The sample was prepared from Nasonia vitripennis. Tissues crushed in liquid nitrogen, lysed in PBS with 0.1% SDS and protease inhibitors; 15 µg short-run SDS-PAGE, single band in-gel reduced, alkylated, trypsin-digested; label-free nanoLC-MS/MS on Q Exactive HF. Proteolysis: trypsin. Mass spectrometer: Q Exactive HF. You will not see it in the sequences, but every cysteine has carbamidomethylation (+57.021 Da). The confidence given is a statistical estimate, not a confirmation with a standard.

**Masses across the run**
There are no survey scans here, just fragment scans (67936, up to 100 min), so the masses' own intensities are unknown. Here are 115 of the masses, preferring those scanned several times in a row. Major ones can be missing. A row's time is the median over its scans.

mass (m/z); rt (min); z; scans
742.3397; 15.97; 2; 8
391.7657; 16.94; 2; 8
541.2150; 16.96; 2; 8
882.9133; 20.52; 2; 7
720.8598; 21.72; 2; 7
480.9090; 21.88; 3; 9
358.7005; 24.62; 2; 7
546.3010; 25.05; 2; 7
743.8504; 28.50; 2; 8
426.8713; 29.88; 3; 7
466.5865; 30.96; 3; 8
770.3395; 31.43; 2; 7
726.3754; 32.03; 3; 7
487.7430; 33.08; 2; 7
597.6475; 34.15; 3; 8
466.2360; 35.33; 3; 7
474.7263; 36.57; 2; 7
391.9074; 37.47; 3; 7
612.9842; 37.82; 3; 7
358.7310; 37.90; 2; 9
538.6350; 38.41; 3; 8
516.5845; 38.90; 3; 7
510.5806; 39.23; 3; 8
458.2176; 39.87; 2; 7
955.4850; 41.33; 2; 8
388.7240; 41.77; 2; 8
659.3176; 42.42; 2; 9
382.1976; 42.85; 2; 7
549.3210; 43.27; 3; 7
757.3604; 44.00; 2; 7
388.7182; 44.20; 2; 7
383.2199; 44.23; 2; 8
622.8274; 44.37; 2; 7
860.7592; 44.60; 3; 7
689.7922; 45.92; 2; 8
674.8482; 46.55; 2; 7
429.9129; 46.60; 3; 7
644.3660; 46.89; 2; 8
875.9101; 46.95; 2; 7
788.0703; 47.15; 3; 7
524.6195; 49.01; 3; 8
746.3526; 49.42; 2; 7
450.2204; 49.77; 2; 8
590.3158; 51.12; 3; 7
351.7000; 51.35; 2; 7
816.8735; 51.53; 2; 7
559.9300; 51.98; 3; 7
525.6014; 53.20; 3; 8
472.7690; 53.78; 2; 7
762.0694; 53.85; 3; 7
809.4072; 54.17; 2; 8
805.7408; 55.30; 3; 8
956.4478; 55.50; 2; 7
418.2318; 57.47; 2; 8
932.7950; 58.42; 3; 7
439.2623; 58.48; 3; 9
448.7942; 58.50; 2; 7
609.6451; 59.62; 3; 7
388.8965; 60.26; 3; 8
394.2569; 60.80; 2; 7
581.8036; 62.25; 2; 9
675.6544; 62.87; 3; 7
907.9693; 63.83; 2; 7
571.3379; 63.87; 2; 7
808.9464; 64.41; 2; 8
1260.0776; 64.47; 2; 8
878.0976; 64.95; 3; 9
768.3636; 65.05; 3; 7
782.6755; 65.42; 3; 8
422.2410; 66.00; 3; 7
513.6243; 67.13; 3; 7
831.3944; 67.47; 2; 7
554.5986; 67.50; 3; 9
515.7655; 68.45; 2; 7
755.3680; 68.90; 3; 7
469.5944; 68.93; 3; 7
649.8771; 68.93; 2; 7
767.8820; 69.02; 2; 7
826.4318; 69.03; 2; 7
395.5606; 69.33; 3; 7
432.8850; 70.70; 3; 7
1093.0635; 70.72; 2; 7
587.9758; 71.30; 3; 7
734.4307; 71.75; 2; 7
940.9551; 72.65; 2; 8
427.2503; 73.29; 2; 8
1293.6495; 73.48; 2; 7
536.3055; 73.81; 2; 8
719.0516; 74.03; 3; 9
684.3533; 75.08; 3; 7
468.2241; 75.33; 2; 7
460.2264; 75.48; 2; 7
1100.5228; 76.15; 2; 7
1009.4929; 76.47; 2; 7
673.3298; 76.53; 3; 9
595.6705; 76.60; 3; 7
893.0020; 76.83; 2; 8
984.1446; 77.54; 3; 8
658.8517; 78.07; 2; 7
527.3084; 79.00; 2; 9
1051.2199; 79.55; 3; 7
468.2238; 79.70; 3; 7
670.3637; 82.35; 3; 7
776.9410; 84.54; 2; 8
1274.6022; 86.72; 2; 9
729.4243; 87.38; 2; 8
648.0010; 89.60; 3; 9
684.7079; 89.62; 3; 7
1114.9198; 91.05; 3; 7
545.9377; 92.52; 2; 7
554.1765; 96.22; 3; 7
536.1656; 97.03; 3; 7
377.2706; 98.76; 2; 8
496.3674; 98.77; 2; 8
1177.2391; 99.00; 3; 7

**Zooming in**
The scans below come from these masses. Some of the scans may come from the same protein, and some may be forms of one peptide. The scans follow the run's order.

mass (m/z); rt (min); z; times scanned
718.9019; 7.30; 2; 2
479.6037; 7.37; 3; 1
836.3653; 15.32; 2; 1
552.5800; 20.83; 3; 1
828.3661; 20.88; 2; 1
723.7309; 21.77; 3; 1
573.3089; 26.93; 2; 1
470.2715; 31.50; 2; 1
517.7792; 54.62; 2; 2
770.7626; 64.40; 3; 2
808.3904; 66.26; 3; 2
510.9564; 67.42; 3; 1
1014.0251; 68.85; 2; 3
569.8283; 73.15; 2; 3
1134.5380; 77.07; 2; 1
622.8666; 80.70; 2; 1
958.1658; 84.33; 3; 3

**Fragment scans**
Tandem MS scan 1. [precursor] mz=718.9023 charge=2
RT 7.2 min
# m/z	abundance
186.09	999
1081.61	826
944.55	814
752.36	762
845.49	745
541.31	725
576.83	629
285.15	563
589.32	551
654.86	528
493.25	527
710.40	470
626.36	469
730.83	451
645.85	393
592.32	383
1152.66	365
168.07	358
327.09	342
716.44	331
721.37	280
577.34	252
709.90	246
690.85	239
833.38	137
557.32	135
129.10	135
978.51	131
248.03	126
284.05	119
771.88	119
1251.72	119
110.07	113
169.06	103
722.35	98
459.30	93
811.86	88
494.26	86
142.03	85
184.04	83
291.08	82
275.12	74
Peptide: GQVAHVETRPSKK
Est. probability: 99%
Lower-ranked matches: none
Source protein: Biopterin-dependent aromatic amino acid hydroxylase family profile domain-containing protein (A0A7M7H311)
Labelled peaks:
imm(H)	110.07
y1-H2O	129.10
b2-NH3	169.06
b2	186.09
b3	285.15
y4	459.30
b5	493.25
y9++	541.31
y10++	576.83
b6	592.32
y11++	626.36
b12++	645.85
precursor-H2O++	709.90
precursor-NH3++	710.40
y6	716.44
b7	721.37
y7	845.49
y8	944.55
b9	978.51
y9	1081.61
y10	1152.66
y11	1251.72

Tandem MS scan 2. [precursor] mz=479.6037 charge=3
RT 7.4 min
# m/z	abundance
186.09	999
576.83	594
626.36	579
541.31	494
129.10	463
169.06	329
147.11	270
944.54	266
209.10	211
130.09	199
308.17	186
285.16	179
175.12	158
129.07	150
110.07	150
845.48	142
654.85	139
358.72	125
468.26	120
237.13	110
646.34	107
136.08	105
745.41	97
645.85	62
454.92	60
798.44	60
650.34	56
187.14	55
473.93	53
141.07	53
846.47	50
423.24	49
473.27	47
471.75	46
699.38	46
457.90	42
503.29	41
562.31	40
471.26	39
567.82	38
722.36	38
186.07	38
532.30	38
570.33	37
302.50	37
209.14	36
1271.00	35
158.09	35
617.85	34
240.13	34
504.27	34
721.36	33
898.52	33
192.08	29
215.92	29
The same neutral mass as scan 1, in a different charge state and at about the same time. The peaks in common include that scan's b3, b7, b12++, y7, y8, y9++, y10++ and y11++.
Peptide: GQVAHVETRPSKK
Est. probability: 99%
Lower-ranked matches: none
Source protein: Biopterin-dependent aromatic amino acid hydroxylase family profile domain-containing protein (A0A7M7H311)
Labelled peaks:
imm(H)	110.07
y1-H2O	129.10
y1-NH3	130.09
y1	147.11
a2	158.09
b2-NH3	169.06
b2	186.09
int. AH	209.10
int. HV-CO	209.14
int. HV	237.13
b3	285.16
int. VAH	308.17
y6++	358.72
y7++	423.24
precursor-NH3+++	473.93
y9-H2O++	532.30
y9++	541.31
y10-H2O++	567.82
y10++	576.83
y11-NH3++	617.85
y11++	626.36
b12++	645.85
b7	721.36
y7	845.48
y8	944.54

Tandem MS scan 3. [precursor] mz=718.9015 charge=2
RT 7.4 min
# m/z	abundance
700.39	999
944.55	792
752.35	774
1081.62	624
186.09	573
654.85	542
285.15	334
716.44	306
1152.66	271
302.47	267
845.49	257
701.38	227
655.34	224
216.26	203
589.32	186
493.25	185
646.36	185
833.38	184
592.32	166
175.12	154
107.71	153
Same neutral mass as scan 2, in a different charge state and at about the same time. Shared peaks include that scan's b2, b3, y7 and y8.
Peptide: GQVAHVETRPSKK
Est. probability: 99%
Lower-ranked matches: none
Source protein: Biopterin-dependent aromatic amino acid hydroxylase family profile domain-containing protein (A0A7M7H311)
Labelled peaks:
b2	186.09
b3	285.15
b5	493.25
b6	592.32
y6	716.44
y7	845.49
y8	944.55
y9	1081.62
y10	1152.66

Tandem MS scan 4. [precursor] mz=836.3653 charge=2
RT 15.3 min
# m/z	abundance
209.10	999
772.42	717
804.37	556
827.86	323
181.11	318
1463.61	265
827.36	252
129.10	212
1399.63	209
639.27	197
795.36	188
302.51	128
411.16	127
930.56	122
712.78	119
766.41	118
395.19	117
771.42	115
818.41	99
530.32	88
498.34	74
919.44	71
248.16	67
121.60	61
Peptide: HASDLDNCNHLM[Oxidation]TK
Est. probability: 90%
Lower-ranked matches: none
Source protein: Biopterin-dependent aromatic amino acid hydroxylase family profile domain-containing protein (A0A7M7H311)
Labelled peaks:
y1-H2O	129.10
a2	181.11
b2	209.10
y2	248.16
y3	395.19
b4	411.16
b6	639.27
b12++	712.78
precursor-CH4SO++	804.37
precursor-H2O++	827.36
precursor-NH3++	827.86
y12-CH4SO	1399.63
y12	1463.61

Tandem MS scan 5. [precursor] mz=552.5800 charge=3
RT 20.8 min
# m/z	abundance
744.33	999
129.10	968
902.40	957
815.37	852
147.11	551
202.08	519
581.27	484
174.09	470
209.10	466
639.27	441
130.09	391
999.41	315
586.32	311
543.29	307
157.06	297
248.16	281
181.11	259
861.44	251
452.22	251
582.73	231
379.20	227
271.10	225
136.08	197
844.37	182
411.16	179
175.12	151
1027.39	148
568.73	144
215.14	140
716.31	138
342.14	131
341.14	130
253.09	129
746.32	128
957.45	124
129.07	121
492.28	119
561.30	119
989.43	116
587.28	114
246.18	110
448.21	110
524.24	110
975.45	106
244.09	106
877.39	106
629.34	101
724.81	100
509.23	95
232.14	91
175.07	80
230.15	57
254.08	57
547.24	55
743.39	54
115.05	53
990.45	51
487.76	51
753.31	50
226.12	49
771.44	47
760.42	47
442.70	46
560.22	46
Relative to scan 4, this peptide measures about 16.00 Da lighter. The peaks in common include that scan's b2, b4, b6 and y2. Moved by the same mass: that scan's y3 to 379.20.
Peptide: HASDLDNCNHLMTK
Est. probability: 99%
Lower-ranked matches: none
Source protein: Biopterin-dependent aromatic amino acid hydroxylase family profile domain-containing protein (A0A7M7H311)
Labelled peaks:
y1-H2O	129.10
y1-NH3	130.09
y1	147.11
a2	181.11
b2	209.10
y2-H2O	230.15
y2	248.16
y3	379.20
b4	411.16
y4	492.28
y8++	509.23
b5	524.24
b10++	582.73
y5	629.34
b6	639.27
y6	743.39
b13-H2O++	746.32
b7	753.31
b9	1027.39

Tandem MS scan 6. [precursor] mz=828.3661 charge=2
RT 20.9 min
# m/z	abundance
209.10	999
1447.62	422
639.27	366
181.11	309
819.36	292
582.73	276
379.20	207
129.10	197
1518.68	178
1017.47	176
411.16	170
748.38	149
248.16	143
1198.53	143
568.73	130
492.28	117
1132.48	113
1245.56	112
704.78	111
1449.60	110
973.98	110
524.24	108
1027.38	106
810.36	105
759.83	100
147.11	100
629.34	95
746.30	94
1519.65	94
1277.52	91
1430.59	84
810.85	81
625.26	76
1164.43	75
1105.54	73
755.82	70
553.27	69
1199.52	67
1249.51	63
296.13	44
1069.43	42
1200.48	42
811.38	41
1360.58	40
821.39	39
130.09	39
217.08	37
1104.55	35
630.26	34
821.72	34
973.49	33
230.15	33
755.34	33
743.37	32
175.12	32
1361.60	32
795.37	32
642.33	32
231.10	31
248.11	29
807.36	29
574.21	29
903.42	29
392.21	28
Same neutral mass as scan 5, in a different charge state and at about the same time. Shared peaks include that scan's b6, b9, b10++, y1, y2, y3, y4 and y5.
Peptide: HASDLDNCNHLMTK
Est. probability: 99%
Lower-ranked matches: none
Source protein: Biopterin-dependent aromatic amino acid hydroxylase family profile domain-containing protein (A0A7M7H311)
Labelled peaks:
y1-H2O	129.10
y1-NH3	130.09
y1	147.11
a2	181.11
b2	209.10
y2-H2O	230.15
y2	248.16
b3	296.13
y3	379.20
b4	411.16
y4	492.28
b5	524.24
b10-NH3++	574.21
b10++	582.73
y5	629.34
b11-H2O++	630.26
b6	639.27
b12++	704.78
b13-H2O++	746.30
y13++	759.83
precursor-H2O++	819.36
y7	903.42
y8	1017.47
b9	1027.38
y9	1132.48
b10	1164.43
y10	1245.56
b11	1277.52
y11	1360.58
y12-NH3	1430.59
y12	1447.62
y13	1518.68

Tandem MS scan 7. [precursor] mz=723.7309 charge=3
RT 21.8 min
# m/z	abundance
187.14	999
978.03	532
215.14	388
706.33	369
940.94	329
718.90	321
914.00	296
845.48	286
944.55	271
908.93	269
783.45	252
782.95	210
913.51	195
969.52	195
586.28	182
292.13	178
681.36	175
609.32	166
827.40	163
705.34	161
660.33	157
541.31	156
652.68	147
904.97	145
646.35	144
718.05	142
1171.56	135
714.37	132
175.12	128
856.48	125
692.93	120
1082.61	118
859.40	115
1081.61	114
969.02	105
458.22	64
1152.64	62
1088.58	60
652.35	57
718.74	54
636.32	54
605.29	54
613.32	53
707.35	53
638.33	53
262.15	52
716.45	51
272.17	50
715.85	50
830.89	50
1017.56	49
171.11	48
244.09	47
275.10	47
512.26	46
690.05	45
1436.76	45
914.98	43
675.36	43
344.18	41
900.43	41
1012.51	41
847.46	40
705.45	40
Against scan 1, the neutral mass is about 732.38 Da heavier. Shared peaks include that scan's y6, y7, y8, y9, y9++ and y10.
Peptide: TIENFKGQVAHVETRPSKK
Est. probability: 99%
Lower-ranked matches: none
Source protein: Biopterin-dependent aromatic amino acid hydroxylase family profile domain-containing protein (A0A7M7H311)
Labelled peaks:
int. VA	171.11
a2	187.14
b2	215.14
int. EN	244.09
b3	344.18
b4	458.22
y9++	541.31
b5	605.29
b11++	613.32
y17+++	652.35
y18+++	690.05
y6	716.45
precursor-NH3+++	718.05
y13++	718.90
y14++	782.95
y14++ M+1	783.45
y7	845.48
y15++	856.48
y16++	913.51
y8	944.55
y17-H2O++	969.02
y17-NH3++	969.52
y17++	978.03
y9	1081.61
y9 M+1	1082.61
b10	1088.58
y10	1152.64

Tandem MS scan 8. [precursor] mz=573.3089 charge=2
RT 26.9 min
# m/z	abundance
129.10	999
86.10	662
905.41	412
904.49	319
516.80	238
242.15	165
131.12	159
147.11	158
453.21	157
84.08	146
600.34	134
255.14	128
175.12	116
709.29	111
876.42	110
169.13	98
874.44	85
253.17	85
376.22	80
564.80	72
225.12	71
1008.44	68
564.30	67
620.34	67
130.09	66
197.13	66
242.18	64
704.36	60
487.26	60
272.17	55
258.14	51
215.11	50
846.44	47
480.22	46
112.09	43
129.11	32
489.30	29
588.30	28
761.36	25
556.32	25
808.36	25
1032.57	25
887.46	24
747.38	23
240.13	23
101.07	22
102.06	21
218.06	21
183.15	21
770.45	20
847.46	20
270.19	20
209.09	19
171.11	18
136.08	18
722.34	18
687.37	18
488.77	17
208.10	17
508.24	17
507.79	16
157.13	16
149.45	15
Peptide: LREGMSSLPR
Est. probability: 99%
Lower-ranked matches: none
Source protein: Biopterin-dependent aromatic amino acid hydroxylase family profile domain-containing protein (A0A7M7H311)
Labelled peaks:
imm(L/I)	86.10
imm(E)	102.06
imm(R-NH3)	112.09
imm(R)	129.11
y1	175.12
b2-NH3	253.17
y2-NH3	255.14
b2	270.19
y2	272.17
y9-NH3++	508.24
precursor-H2O++	564.30
precursor-NH3++	564.80
y7	747.38
b7	761.36
b8	874.44
y8	876.42
Further peaks fit a co-eluting peptide: LQPVNDSSMR (2+), giving b2 242.15, y4 480.22, y6 709.29, y7 808.36, y8 905.41

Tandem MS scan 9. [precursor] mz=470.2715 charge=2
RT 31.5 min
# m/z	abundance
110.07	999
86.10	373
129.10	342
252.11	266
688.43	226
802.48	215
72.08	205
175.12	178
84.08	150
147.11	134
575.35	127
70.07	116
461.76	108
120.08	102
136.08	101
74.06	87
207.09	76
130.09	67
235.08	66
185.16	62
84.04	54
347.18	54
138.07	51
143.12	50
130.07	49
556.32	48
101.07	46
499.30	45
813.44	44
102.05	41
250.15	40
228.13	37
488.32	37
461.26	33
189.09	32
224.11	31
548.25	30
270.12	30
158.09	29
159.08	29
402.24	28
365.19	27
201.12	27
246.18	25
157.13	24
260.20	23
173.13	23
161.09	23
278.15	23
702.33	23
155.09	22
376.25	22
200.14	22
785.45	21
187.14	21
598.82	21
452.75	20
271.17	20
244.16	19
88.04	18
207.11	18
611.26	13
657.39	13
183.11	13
Peptide: HNLSSLIR
Est. probability: 99%
Lower-ranked matches: none
Source protein: Biopterin-dependent aromatic amino acid hydroxylase family profile domain-containing protein (A0A7M7H311)
Labelled peaks:
imm(L/I)	86.10
imm(H)	110.07
y1-NH3	158.09
int. LS-CO	173.13
y1	175.12
int. LS-H2O	183.11
int. NL-CO	200.14
int. LS	201.12
a2	224.11
int. NL	228.13
b2-NH3	235.08
b2	252.11
y2-NH3	271.17
b3-H2O	347.18
b3	365.19
precursor-H2O++	461.26
precursor-NH3++	461.76
y4	488.32
y5	575.35
y6	688.43
y7-NH3	785.45
y7	802.48

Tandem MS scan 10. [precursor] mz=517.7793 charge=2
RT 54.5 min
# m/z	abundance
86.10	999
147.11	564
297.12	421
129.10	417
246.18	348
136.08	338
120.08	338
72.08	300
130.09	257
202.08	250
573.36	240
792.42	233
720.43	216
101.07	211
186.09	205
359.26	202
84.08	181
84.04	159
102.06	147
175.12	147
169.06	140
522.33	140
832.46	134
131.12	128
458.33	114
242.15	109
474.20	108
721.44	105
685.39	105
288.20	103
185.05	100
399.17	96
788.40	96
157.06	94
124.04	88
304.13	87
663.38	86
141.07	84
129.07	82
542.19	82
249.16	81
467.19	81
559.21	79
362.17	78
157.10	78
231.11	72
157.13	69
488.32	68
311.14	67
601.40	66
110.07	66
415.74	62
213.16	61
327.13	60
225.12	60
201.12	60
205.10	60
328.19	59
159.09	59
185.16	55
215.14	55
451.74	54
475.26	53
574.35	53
Peptide: EGQFDVLVK
Est. probability: 99%
Lower-ranked matches: none
Source protein: Biopterin-dependent aromatic amino acid hydroxylase family profile domain-containing protein (A0A7M7H311)
Labelled peaks:
imm(V)	72.08
imm(E-H2O)	84.04
imm(K-NH3)	84.08
imm(L/I)	86.10
imm(Q)	101.07
a1	102.06
imm(F)	120.08
y1-H2O	129.10
y1-NH3	130.09
y1	147.11
b2-H2O	169.06
int. VL-CO	185.16
int. GQ	186.09
int. VL	213.16
y2	246.18
b3-H2O	297.12
int. DVL	328.19
y3	359.26
int. FDV	362.17
y7-H2O++	415.74
y4	458.33
b5-H2O	559.21
y5	573.36
y6	720.43

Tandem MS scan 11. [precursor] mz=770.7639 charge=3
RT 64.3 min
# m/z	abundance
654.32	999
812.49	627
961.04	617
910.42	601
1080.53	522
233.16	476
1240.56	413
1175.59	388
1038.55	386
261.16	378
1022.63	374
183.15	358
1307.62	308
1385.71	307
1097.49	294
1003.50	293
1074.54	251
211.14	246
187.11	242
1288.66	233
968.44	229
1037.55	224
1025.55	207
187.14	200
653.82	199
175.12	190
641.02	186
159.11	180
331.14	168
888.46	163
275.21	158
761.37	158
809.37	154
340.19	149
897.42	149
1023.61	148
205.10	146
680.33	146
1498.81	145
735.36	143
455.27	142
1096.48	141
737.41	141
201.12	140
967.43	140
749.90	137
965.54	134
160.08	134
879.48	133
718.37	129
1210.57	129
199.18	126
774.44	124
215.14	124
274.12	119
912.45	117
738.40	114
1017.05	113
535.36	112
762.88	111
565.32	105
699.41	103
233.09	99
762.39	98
Peptide: KIIAESGLPILTANDLDEAAKK
Est. probability: 90%
Lower-ranked matches: none
Source protein: Succinate--CoA ligase [GDP-forming] subunit beta, mitochondrial (100123453, A0A7M7QLG8)
Labelled peaks:
y2	275.21
b9++	455.27
b7	699.41
y14++	749.90
y7	774.44
b8	812.49
y9	1003.50
b10	1022.63
y10	1074.54
y11	1175.59
y12	1288.66
y14	1498.81

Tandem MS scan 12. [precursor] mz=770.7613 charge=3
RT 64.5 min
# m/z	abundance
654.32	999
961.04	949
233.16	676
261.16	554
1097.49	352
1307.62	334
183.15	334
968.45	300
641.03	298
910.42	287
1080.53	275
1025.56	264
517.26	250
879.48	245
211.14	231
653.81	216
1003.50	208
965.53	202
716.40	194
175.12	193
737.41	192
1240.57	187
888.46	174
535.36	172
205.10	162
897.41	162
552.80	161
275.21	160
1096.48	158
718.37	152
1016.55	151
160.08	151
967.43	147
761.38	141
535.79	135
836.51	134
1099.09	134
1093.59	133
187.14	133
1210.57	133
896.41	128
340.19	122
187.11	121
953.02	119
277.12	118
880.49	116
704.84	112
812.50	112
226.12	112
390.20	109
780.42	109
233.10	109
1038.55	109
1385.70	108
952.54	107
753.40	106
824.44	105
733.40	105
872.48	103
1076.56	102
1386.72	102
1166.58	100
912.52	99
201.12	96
Peptide: IFEPHRVPQLQEVSDFLKK
Est. probability: 99%
Lower-ranked matches: none
Source protein: Biopterin-dependent aromatic amino acid hydroxylase family profile domain-containing protein (A0A7M7H311)
Labelled peaks:
a2	233.16
b2	261.16
y2	275.21
b3	390.20
y4	535.36
b9++	552.80
y16+++	641.03
y12++	716.40
y6	737.41
b6	780.42
b7	879.48
b15++	888.46
y16++	961.04
y8	965.53
y17-H2O++	1016.55
y17++	1025.56
y9-NH3	1076.56
y9	1093.59
y18++	1099.09

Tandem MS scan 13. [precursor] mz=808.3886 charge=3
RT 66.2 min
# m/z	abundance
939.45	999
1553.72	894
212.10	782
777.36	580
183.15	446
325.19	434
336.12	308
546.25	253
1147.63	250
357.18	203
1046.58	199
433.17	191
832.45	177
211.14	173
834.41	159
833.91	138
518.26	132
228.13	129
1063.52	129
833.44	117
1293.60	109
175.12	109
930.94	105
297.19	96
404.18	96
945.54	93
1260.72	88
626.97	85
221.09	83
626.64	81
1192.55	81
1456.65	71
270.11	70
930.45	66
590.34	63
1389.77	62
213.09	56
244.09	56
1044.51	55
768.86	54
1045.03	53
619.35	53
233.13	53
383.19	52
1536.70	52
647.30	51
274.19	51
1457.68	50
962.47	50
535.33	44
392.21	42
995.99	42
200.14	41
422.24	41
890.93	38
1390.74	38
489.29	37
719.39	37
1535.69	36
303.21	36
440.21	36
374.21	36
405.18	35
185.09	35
Peptide: YGDPIPNIPYTETENETWKR
Est. probability: 99%
Lower-ranked matches: none
Source protein: Biopterin-dependent aromatic amino acid hydroxylase family profile domain-containing protein (A0A7M7H311)
Labelled peaks:
y1	175.12
int. PI-CO	183.15
int. DP-CO	185.09
int. NI-CO	200.14
int. PI	211.14
int. PN	212.10
int. DP	213.09
b2	221.09
int. NI	228.13
int. EN	244.09
int. GDP	270.11
y2	303.21
int. IPN	325.19
b3	336.12
int. IPY	374.21
int. GDPI	383.19
a4	405.18
int. PIPN	422.24
b4	433.17
y3	489.29
a5	518.26
int. PIPNI	535.33
b5	546.25
y4	590.34
y10++	647.30
y5	719.39
y12-NH3++	768.86
y12++	777.36
y13++	833.91
y13++ M+1	834.41
y14++	890.93
y15-H2O++	930.45
y15-NH3++	930.94
y15++	939.45
y7	962.47
y16++	995.99
y17++	1044.51
y8	1063.52
y9	1192.55
y10	1293.60
y11	1456.65
y12-NH3	1536.70
y12	1553.72

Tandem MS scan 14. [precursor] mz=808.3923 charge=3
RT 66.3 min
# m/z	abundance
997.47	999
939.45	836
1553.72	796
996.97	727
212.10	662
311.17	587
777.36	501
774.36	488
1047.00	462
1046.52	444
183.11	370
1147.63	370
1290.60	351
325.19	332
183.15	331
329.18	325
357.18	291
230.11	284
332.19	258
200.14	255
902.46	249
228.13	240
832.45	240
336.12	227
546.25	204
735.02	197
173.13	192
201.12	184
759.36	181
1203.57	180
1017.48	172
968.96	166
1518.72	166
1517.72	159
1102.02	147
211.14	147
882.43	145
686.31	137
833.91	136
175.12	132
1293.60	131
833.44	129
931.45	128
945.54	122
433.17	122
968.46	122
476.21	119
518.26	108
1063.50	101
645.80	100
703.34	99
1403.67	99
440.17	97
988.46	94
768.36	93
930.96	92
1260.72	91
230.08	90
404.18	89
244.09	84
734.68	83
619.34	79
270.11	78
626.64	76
Same precursor as scan 13 and at about the same time. The peaks in common include scan 13's b5, y1, y8, y10, y12, y12++, y13++ and y15++.
Peptide: YGDPIPNIPYTETENETWKR
Est. probability: 99%
Lower-ranked matches: none
Source protein: Biopterin-dependent aromatic amino acid hydroxylase family profile domain-containing protein (A0A7M7H311)
Labelled peaks:
y1	175.12
int. GDP	270.11
int. IPN	325.19
b3	336.12
b4	433.17
b5	546.25
y12-H2O++	768.36
y12++	777.36
y6	833.44
y13++	833.91
y14-NH3++	882.43
y15-NH3++	930.96
y15++	939.45
y8	1063.50
y18++	1102.02
y10	1293.60
y12	1553.72
Further peaks fit a co-eluting peptide: VTQVGGDFVNLSWDKPETDGGAK (3+), giving b2 201.12, b3 329.18, y4 332.19, y8 774.36, y9 902.46, y10 1017.48, y11 1203.57, y12 1290.60, y13 1403.67, y14 1517.72, b14 1518.72

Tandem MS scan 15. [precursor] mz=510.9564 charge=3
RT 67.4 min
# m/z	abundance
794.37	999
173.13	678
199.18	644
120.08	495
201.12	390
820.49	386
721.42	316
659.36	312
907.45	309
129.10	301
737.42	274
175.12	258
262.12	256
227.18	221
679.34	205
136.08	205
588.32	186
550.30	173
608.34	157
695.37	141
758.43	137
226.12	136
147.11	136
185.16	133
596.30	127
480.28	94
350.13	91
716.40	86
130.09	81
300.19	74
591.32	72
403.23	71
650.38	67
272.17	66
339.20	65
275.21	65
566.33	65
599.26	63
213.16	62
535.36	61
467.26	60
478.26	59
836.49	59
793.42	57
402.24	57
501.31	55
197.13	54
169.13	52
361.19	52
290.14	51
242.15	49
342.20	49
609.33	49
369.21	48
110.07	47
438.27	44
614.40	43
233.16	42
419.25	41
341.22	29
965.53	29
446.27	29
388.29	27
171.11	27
Relative to scan 12, the neutral mass is about 779.41 Da lighter. Recurring here: scan 12's y2, y4, y6, y8 and y12++.
Peptide: VPQLQEVSDFLKK
Est. probability: 99%
Lower-ranked matches: none
Source protein: Biopterin-dependent aromatic amino acid hydroxylase family profile domain-containing protein (A0A7M7H311)
Labelled peaks:
imm(F)	120.08
y1-H2O	129.10
y1-NH3	130.09
y1	147.11
a2	169.13
b2	197.13
y2	275.21
int. PQL	339.20
int. SDF	350.13
y6++	369.21
y3	388.29
b4	438.27
y4	535.36
b5	566.33
int. PQLQE	596.30
y5	650.38
y11-NH3++	659.36
b6	695.37
y12++	716.40
y6	737.42
y7	836.49
y8	965.53
Further peaks fit a co-eluting peptide: SLVIQFSVK (2+), giving b2 201.12, b3 300.19, y4 480.28, y5 608.34, y6 721.42, y7 820.49

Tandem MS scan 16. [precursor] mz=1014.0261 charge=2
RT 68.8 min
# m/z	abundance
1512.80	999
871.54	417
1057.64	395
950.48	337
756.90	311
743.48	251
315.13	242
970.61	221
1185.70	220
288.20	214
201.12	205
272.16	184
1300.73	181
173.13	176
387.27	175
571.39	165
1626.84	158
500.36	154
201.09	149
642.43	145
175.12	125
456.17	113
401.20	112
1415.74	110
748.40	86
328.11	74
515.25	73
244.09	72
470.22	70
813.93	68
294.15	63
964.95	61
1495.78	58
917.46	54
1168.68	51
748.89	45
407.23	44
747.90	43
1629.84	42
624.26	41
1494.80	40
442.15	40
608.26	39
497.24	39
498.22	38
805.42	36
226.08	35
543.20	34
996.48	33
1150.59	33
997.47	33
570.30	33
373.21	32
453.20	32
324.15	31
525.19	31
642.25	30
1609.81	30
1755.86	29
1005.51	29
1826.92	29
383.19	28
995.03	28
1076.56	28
Peptide: SIAENPDDQSVQTAALVLR
Est. probability: 99%
Lower-ranked matches: none
Source protein: Biopterin-dependent aromatic amino acid hydroxylase family profile domain-containing protein (A0A7M7H311)
Labelled peaks:
a2	173.13
y1	175.12
int. AE	201.09
b2	201.12
int. EN-H2O	226.08
int. EN	244.09
b3	272.16
y2	288.20
int. AEN	315.13
int. PDD	328.11
a4	373.21
b4-H2O	383.19
y3	387.27
b4	401.20
int. NPDD	442.15
int. ENPD	456.17
b5-H2O	497.24
b5-NH3	498.22
y4	500.36
b5	515.25
int. PDDQS	543.20
y5	571.39
y6	642.43
y7	743.48
y14-H2O++	747.90
y14-NH3++	748.40
y14++	756.90
y15-NH3++	805.42
y15++	813.93
y8	871.54
y9	970.61
precursor-NH3++	1005.51
y10	1057.64
y11	1185.70
y12	1300.73
y13	1415.74
y14-H2O	1494.80
y14-NH3	1495.78
y14	1512.80
y15-NH3	1609.81
y15	1626.84
y17	1826.92

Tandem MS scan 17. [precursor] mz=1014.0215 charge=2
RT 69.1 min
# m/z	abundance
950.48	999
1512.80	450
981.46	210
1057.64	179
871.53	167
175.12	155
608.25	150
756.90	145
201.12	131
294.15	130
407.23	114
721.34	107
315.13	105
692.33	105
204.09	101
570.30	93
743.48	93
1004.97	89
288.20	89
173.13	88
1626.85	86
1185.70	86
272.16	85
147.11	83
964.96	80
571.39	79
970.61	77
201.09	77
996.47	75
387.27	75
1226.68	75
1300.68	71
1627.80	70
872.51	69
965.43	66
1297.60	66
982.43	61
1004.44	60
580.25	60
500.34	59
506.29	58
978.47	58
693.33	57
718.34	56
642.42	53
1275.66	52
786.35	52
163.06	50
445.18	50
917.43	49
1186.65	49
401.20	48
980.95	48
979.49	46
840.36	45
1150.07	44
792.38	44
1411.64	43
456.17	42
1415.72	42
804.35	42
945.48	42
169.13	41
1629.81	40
The same precursor as scan 16 and at about the same time. The peaks in common include scan 16's y8, y9, y10, y11, y13, y14, y14++ and y15.
Peptide: SIAENPDDQSVQTAALVLR
Est. probability: 99%
Lower-ranked matches: none
Source protein: Biopterin-dependent aromatic amino acid hydroxylase family profile domain-containing protein (A0A7M7H311)
Labelled peaks:
a2	173.13
y1	175.12
b2	201.12
b3	272.16
y2	288.20
int. AEN	315.13
y3	387.27
b4	401.20
int. ENPD	456.17
y5	571.39
y6	642.42
y7	743.48
y14++	756.90
y8	871.53
y9	970.61
y10	1057.64
y11	1185.70
y13	1415.72
y14	1512.80
y15	1626.85

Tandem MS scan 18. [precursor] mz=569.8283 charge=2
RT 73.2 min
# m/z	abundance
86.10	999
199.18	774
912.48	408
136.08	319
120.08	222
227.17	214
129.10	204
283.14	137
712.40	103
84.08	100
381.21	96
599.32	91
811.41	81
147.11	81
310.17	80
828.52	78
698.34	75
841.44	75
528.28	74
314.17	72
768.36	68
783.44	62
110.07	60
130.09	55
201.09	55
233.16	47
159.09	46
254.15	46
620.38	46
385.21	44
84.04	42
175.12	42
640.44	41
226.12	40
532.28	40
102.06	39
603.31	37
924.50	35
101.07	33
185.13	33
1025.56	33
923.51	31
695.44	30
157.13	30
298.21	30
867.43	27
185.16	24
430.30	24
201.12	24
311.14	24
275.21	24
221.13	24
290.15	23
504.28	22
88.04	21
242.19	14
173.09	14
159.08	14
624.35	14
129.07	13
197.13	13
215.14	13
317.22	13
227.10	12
Peptide: LIAEIAFAYK
Est. probability: 99%
Lower-ranked matches: none
Source protein: Biopterin-dependent aromatic amino acid hydroxylase family profile domain-containing protein (A0A7M7H311)
Labelled peaks:
imm(E-H2O)	84.04
imm(K-NH3)	84.08
imm(L/I)	86.10
imm(E)	102.06
imm(F)	120.08
y1-H2O	129.10
y1-NH3	130.09
imm(Y)	136.08
y1	147.11
int. IA-CO	157.13
int. AE-CO	173.09
int. IA	185.13
a2	199.18
int. AE	201.09
b2	227.17
int. AFA	290.15
b3	298.21
y2	310.17
int. IAE	314.17
y3	381.21
int. AEIA	385.21
y9-H2O++	504.28
y4	528.28
y5	599.32
y6	712.40
y7	841.44
y8	912.48
y9	1025.56

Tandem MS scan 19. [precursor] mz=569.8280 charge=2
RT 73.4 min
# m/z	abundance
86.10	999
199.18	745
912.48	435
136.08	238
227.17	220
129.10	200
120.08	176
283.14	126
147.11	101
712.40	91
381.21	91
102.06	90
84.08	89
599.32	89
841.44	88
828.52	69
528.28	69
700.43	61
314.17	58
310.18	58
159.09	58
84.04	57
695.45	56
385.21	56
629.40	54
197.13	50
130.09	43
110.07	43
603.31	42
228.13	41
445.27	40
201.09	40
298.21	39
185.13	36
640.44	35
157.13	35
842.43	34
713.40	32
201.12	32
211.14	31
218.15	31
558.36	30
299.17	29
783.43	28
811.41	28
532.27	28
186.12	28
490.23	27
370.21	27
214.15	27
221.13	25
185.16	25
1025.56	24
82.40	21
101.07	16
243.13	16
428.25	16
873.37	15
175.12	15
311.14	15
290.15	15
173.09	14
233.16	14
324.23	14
The same precursor as scan 18 and at about the same time. Shared peaks include scan 18's y2, y3, y4, y5, y6, y7, y8 and y9.
Peptide: LIAEIAFAYK
Est. probability: 99%
Lower-ranked matches: none
Source protein: Biopterin-dependent aromatic amino acid hydroxylase family profile domain-containing protein (A0A7M7H311)
Labelled peaks:
imm(E-H2O)	84.04
imm(K-NH3)	84.08
imm(L/I)	86.10
imm(E)	102.06
imm(F)	120.08
y1-H2O	129.10
y1-NH3	130.09
imm(Y)	136.08
y1	147.11
int. IA-CO	157.13
int. AE-CO	173.09
int. IA	185.13
a2	199.18
int. AE	201.09
b2	227.17
int. EI	243.13
int. AFA	290.15
b3	298.21
y2	310.18
int. IAE	314.17
y3	381.21
int. AEIA	385.21
y4	528.28
y5	599.32
y6	712.40
y7	841.44
y8	912.48
y9	1025.56

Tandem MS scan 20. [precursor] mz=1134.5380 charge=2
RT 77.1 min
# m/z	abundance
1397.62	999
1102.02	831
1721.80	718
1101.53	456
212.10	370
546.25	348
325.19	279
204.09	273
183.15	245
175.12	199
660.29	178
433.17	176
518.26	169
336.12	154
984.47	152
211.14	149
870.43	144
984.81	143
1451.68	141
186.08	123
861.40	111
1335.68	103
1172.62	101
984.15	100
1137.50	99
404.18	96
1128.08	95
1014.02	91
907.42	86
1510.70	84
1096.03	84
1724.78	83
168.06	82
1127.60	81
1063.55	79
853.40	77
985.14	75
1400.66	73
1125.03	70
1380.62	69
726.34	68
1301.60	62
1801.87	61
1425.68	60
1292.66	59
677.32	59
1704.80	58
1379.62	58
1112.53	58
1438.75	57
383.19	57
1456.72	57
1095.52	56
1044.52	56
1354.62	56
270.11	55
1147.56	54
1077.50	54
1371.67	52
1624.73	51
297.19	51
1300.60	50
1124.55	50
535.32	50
Peptide: YGDPIPNIPYTETENETWK picked at isotope +1
Est. probability: 99%
Lower-ranked matches: none
Source protein: Biopterin-dependent aromatic amino acid hydroxylase family profile domain-containing protein (A0A7M7H311)
Labelled peaks:
int. GDP	270.11
int. IPN	325.19
b3	336.12
int. GDPI	383.19
b4	433.17
a5	518.26
int. PIPNI	535.32
b5	546.25
y5-NH3	660.29
y5	677.32
b8-NH3	853.40
y14++	861.40
b8	870.43
y7	907.42
b10-H2O	1112.53
y9	1137.50
y11-H2O	1379.62
y11-H2O M+1	1380.62
y11	1397.62
y12	1510.70
y13	1624.73
y14	1721.80

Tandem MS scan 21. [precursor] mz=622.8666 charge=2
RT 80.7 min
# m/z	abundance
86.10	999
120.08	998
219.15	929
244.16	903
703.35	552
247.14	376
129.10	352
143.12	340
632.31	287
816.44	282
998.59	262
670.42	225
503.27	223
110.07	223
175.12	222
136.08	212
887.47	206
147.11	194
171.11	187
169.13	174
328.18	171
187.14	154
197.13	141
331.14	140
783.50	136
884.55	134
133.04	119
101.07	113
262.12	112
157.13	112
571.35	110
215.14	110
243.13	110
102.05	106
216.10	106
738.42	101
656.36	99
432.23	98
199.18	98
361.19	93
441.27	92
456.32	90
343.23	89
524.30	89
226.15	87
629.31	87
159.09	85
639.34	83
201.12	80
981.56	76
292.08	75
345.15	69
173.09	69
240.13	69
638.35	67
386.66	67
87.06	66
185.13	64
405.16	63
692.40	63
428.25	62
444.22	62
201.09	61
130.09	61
Peptide: VFNTLVDLVPK
Est. probability: 99%
Lower-ranked matches: none
Source protein: Biopterin-dependent aromatic amino acid hydroxylase family profile domain-containing protein (A0A7M7H311)
Labelled peaks:
imm(L/I)	86.10
imm(N)	87.06
imm(F)	120.08
y1-H2O	129.10
y1-NH3	130.09
y1	147.11
int. VP-CO	169.13
int. TL-CO	187.14
int. VP	197.13
int. TL	215.14
int. NT	216.10
a2	219.15
y2-H2O	226.15
y2	244.16
b2	247.14
int. FN	262.12
y3	343.23
b3	361.19
int. NTLV	428.25
b4-H2O	444.22
y4	456.32
y5	571.35
y6	670.42
y7	783.50
y8	884.55
y9-NH3	981.56
y9	998.59
Further peaks fit a co-eluting peptide: AVCMLSNTTAIAEAWAR (3+), giving b2 171.11, y1 175.12, b3 331.14, y3 432.23, y4 503.27, y5 632.31, y6 703.35, y7 816.44, y8 887.47

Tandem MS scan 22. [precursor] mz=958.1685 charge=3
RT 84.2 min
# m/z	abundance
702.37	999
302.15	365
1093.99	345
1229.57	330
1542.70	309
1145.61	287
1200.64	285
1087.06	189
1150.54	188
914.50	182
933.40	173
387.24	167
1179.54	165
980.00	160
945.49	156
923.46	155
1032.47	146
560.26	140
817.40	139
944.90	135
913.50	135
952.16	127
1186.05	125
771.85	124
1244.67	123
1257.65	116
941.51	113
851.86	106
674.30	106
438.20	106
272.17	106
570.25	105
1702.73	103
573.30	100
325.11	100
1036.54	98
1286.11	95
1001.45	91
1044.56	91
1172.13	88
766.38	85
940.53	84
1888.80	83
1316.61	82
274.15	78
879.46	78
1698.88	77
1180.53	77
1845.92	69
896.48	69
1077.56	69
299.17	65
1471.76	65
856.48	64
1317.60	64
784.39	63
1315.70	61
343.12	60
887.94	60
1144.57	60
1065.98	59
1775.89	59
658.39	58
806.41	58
Peptide: QGSSLGGLTLLAEDTNAVTVKDPWFPR
Est. probability: 99%
Lower-ranked matches: none
Source protein: Biopterin-dependent aromatic amino acid hydroxylase family profile domain-containing protein (A0A7M7H311)
Labelled peaks:
y2	272.17
b4-NH3	343.12
b7-NH3	570.25
y9++	573.30
y5	702.37
b9-NH3	784.39
y6	817.40
y15++	887.94
b10-H2O	896.48
b10	914.50
y16++	923.46
y7	945.49
precursor-H2O+++	952.16
y17++	980.00
y18++	1036.54
y8	1044.56
b22-NH3++	1077.56
y19++	1087.06
y9	1145.61
y21++	1172.13
y22++	1200.64
y10	1244.67
y11	1315.70
y16	1845.92
Further peaks fit a co-eluting peptide: GPFISALGQIWCPEHFVCVNPQCR (3+), giving b3 302.15, y4 560.26, y5 674.30, y7 933.40, y8 1032.47, y9 1179.54, y12 1542.70, y13 1702.73, y14 1888.80

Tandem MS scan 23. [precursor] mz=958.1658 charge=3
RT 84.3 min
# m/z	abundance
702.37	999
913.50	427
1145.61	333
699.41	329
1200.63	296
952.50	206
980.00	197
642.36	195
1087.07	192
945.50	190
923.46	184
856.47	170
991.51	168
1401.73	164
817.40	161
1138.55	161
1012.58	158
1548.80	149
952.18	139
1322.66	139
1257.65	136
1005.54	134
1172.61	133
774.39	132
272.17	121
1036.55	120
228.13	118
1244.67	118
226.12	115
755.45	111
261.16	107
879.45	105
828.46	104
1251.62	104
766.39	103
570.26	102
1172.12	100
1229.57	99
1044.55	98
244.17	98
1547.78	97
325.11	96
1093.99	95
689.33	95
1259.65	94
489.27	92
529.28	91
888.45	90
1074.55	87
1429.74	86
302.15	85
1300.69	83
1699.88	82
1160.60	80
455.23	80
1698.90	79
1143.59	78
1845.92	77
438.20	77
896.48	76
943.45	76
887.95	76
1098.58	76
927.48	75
Same precursor as scan 22 and at about the same time. The peaks in common include that scan's y15++, y16, y16++, y17++, y18++, y19++, y21++ and y22++.
Peptide: QGSSLGGLTLLAEDTNAVTVKDPWFPR
Est. probability: 99%
Lower-ranked matches: none
Source protein: Biopterin-dependent aromatic amino acid hydroxylase family profile domain-containing protein (A0A7M7H311)
Labelled peaks:
int. LGG	228.13
y2	272.17
b5-H2O	455.23
b7-NH3	570.26
y5	702.37
y6	817.40
y15++	887.95
y15++ M+1	888.45
b10-H2O	896.48
y16++	923.46
y7-H2O	927.48
y7	945.50
precursor-H2O+++	952.18
precursor-NH3+++	952.50
y17++	980.00
y18++	1036.55
y8	1044.55
y19++	1087.07
y20++	1143.59
y9	1145.61
y21++	1172.12
y22++	1200.63
y10	1244.67
y24++	1300.69
y12	1429.74
y16	1845.92
Further peaks fit a co-eluting peptide: ILNGELDHLPEVAFYM[Oxidation]VGPIEEVAAK (3+), giving y8 856.47, y9 913.50, b9 1005.54, y12 1322.66, b13 1401.73, b14 1548.80

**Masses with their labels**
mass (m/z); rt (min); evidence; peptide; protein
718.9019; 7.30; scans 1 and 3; GQVAHVETRPSKK; Biopterin-dependent aromatic amino acid hydroxylase family profile domain-containing protein (A0A7M7H311)
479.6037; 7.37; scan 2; GQVAHVETRPSKK; Biopterin-dependent aromatic amino acid hydroxylase family profile domain-containing protein (A0A7M7H311)
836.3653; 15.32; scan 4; HASDLDNCNHLM[Oxidation]TK; Biopterin-dependent aromatic amino acid hydroxylase family profile domain-containing protein (A0A7M7H311)
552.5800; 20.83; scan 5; HASDLDNCNHLMTK; Biopterin-dependent aromatic amino acid hydroxylase family profile domain-containing protein (A0A7M7H311)
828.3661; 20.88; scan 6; HASDLDNCNHLMTK; Biopterin-dependent aromatic amino acid hydroxylase family profile domain-containing protein (A0A7M7H311)
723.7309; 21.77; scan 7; TIENFKGQVAHVETRPSKK; Biopterin-dependent aromatic amino acid hydroxylase family profile domain-containing protein (A0A7M7H311)
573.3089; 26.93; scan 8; LREGMSSLPR; Biopterin-dependent aromatic amino acid hydroxylase family profile domain-containing protein (A0A7M7H311)
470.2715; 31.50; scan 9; HNLSSLIR; Biopterin-dependent aromatic amino acid hydroxylase family profile domain-containing protein (A0A7M7H311)
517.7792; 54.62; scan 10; EGQFDVLVK; Biopterin-dependent aromatic amino acid hydroxylase family profile domain-containing protein (A0A7M7H311)
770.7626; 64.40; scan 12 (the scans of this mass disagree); IFEPHRVPQLQEVSDFLKK; Biopterin-dependent aromatic amino acid hydroxylase family profile domain-containing protein (A0A7M7H311)
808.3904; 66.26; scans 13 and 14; YGDPIPNIPYTETENETWKR; Biopterin-dependent aromatic amino acid hydroxylase family profile domain-containing protein (A0A7M7H311)
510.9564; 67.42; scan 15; VPQLQEVSDFLKK; Biopterin-dependent aromatic amino acid hydroxylase family profile domain-containing protein (A0A7M7H311)
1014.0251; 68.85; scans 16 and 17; SIAENPDDQSVQTAALVLR; Biopterin-dependent aromatic amino acid hydroxylase family profile domain-containing protein (A0A7M7H311)
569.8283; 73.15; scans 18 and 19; LIAEIAFAYK; Biopterin-dependent aromatic amino acid hydroxylase family profile domain-containing protein (A0A7M7H311)
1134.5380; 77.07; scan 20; YGDPIPNIPYTETENETWK picked at isotope +1; Biopterin-dependent aromatic amino acid hydroxylase family profile domain-containing protein (A0A7M7H311)
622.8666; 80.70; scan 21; VFNTLVDLVPK; Biopterin-dependent aromatic amino acid hydroxylase family profile domain-containing protein (A0A7M7H311)
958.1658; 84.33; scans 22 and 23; QGSSLGGLTLLAEDTNAVTVKDPWFPR; Biopterin-dependent aromatic amino acid hydroxylase family profile domain-containing protein (A0A7M7H311)

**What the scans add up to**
- Scans 1, 2, 3, 4, 5, 6, 7, 8, 9, 10, 12, 13, 14, 15, 16, 17, 18, 19, 20, 21, 22 and 23: 14 peptides of Biopterin-dependent aromatic amino acid hydroxylase family profile domain-containing protein (A0A7M7H311). These scans cover residues 134-162, 166-193, 199-206, 210-250, 273-313 and 331-349 of its 569 residues.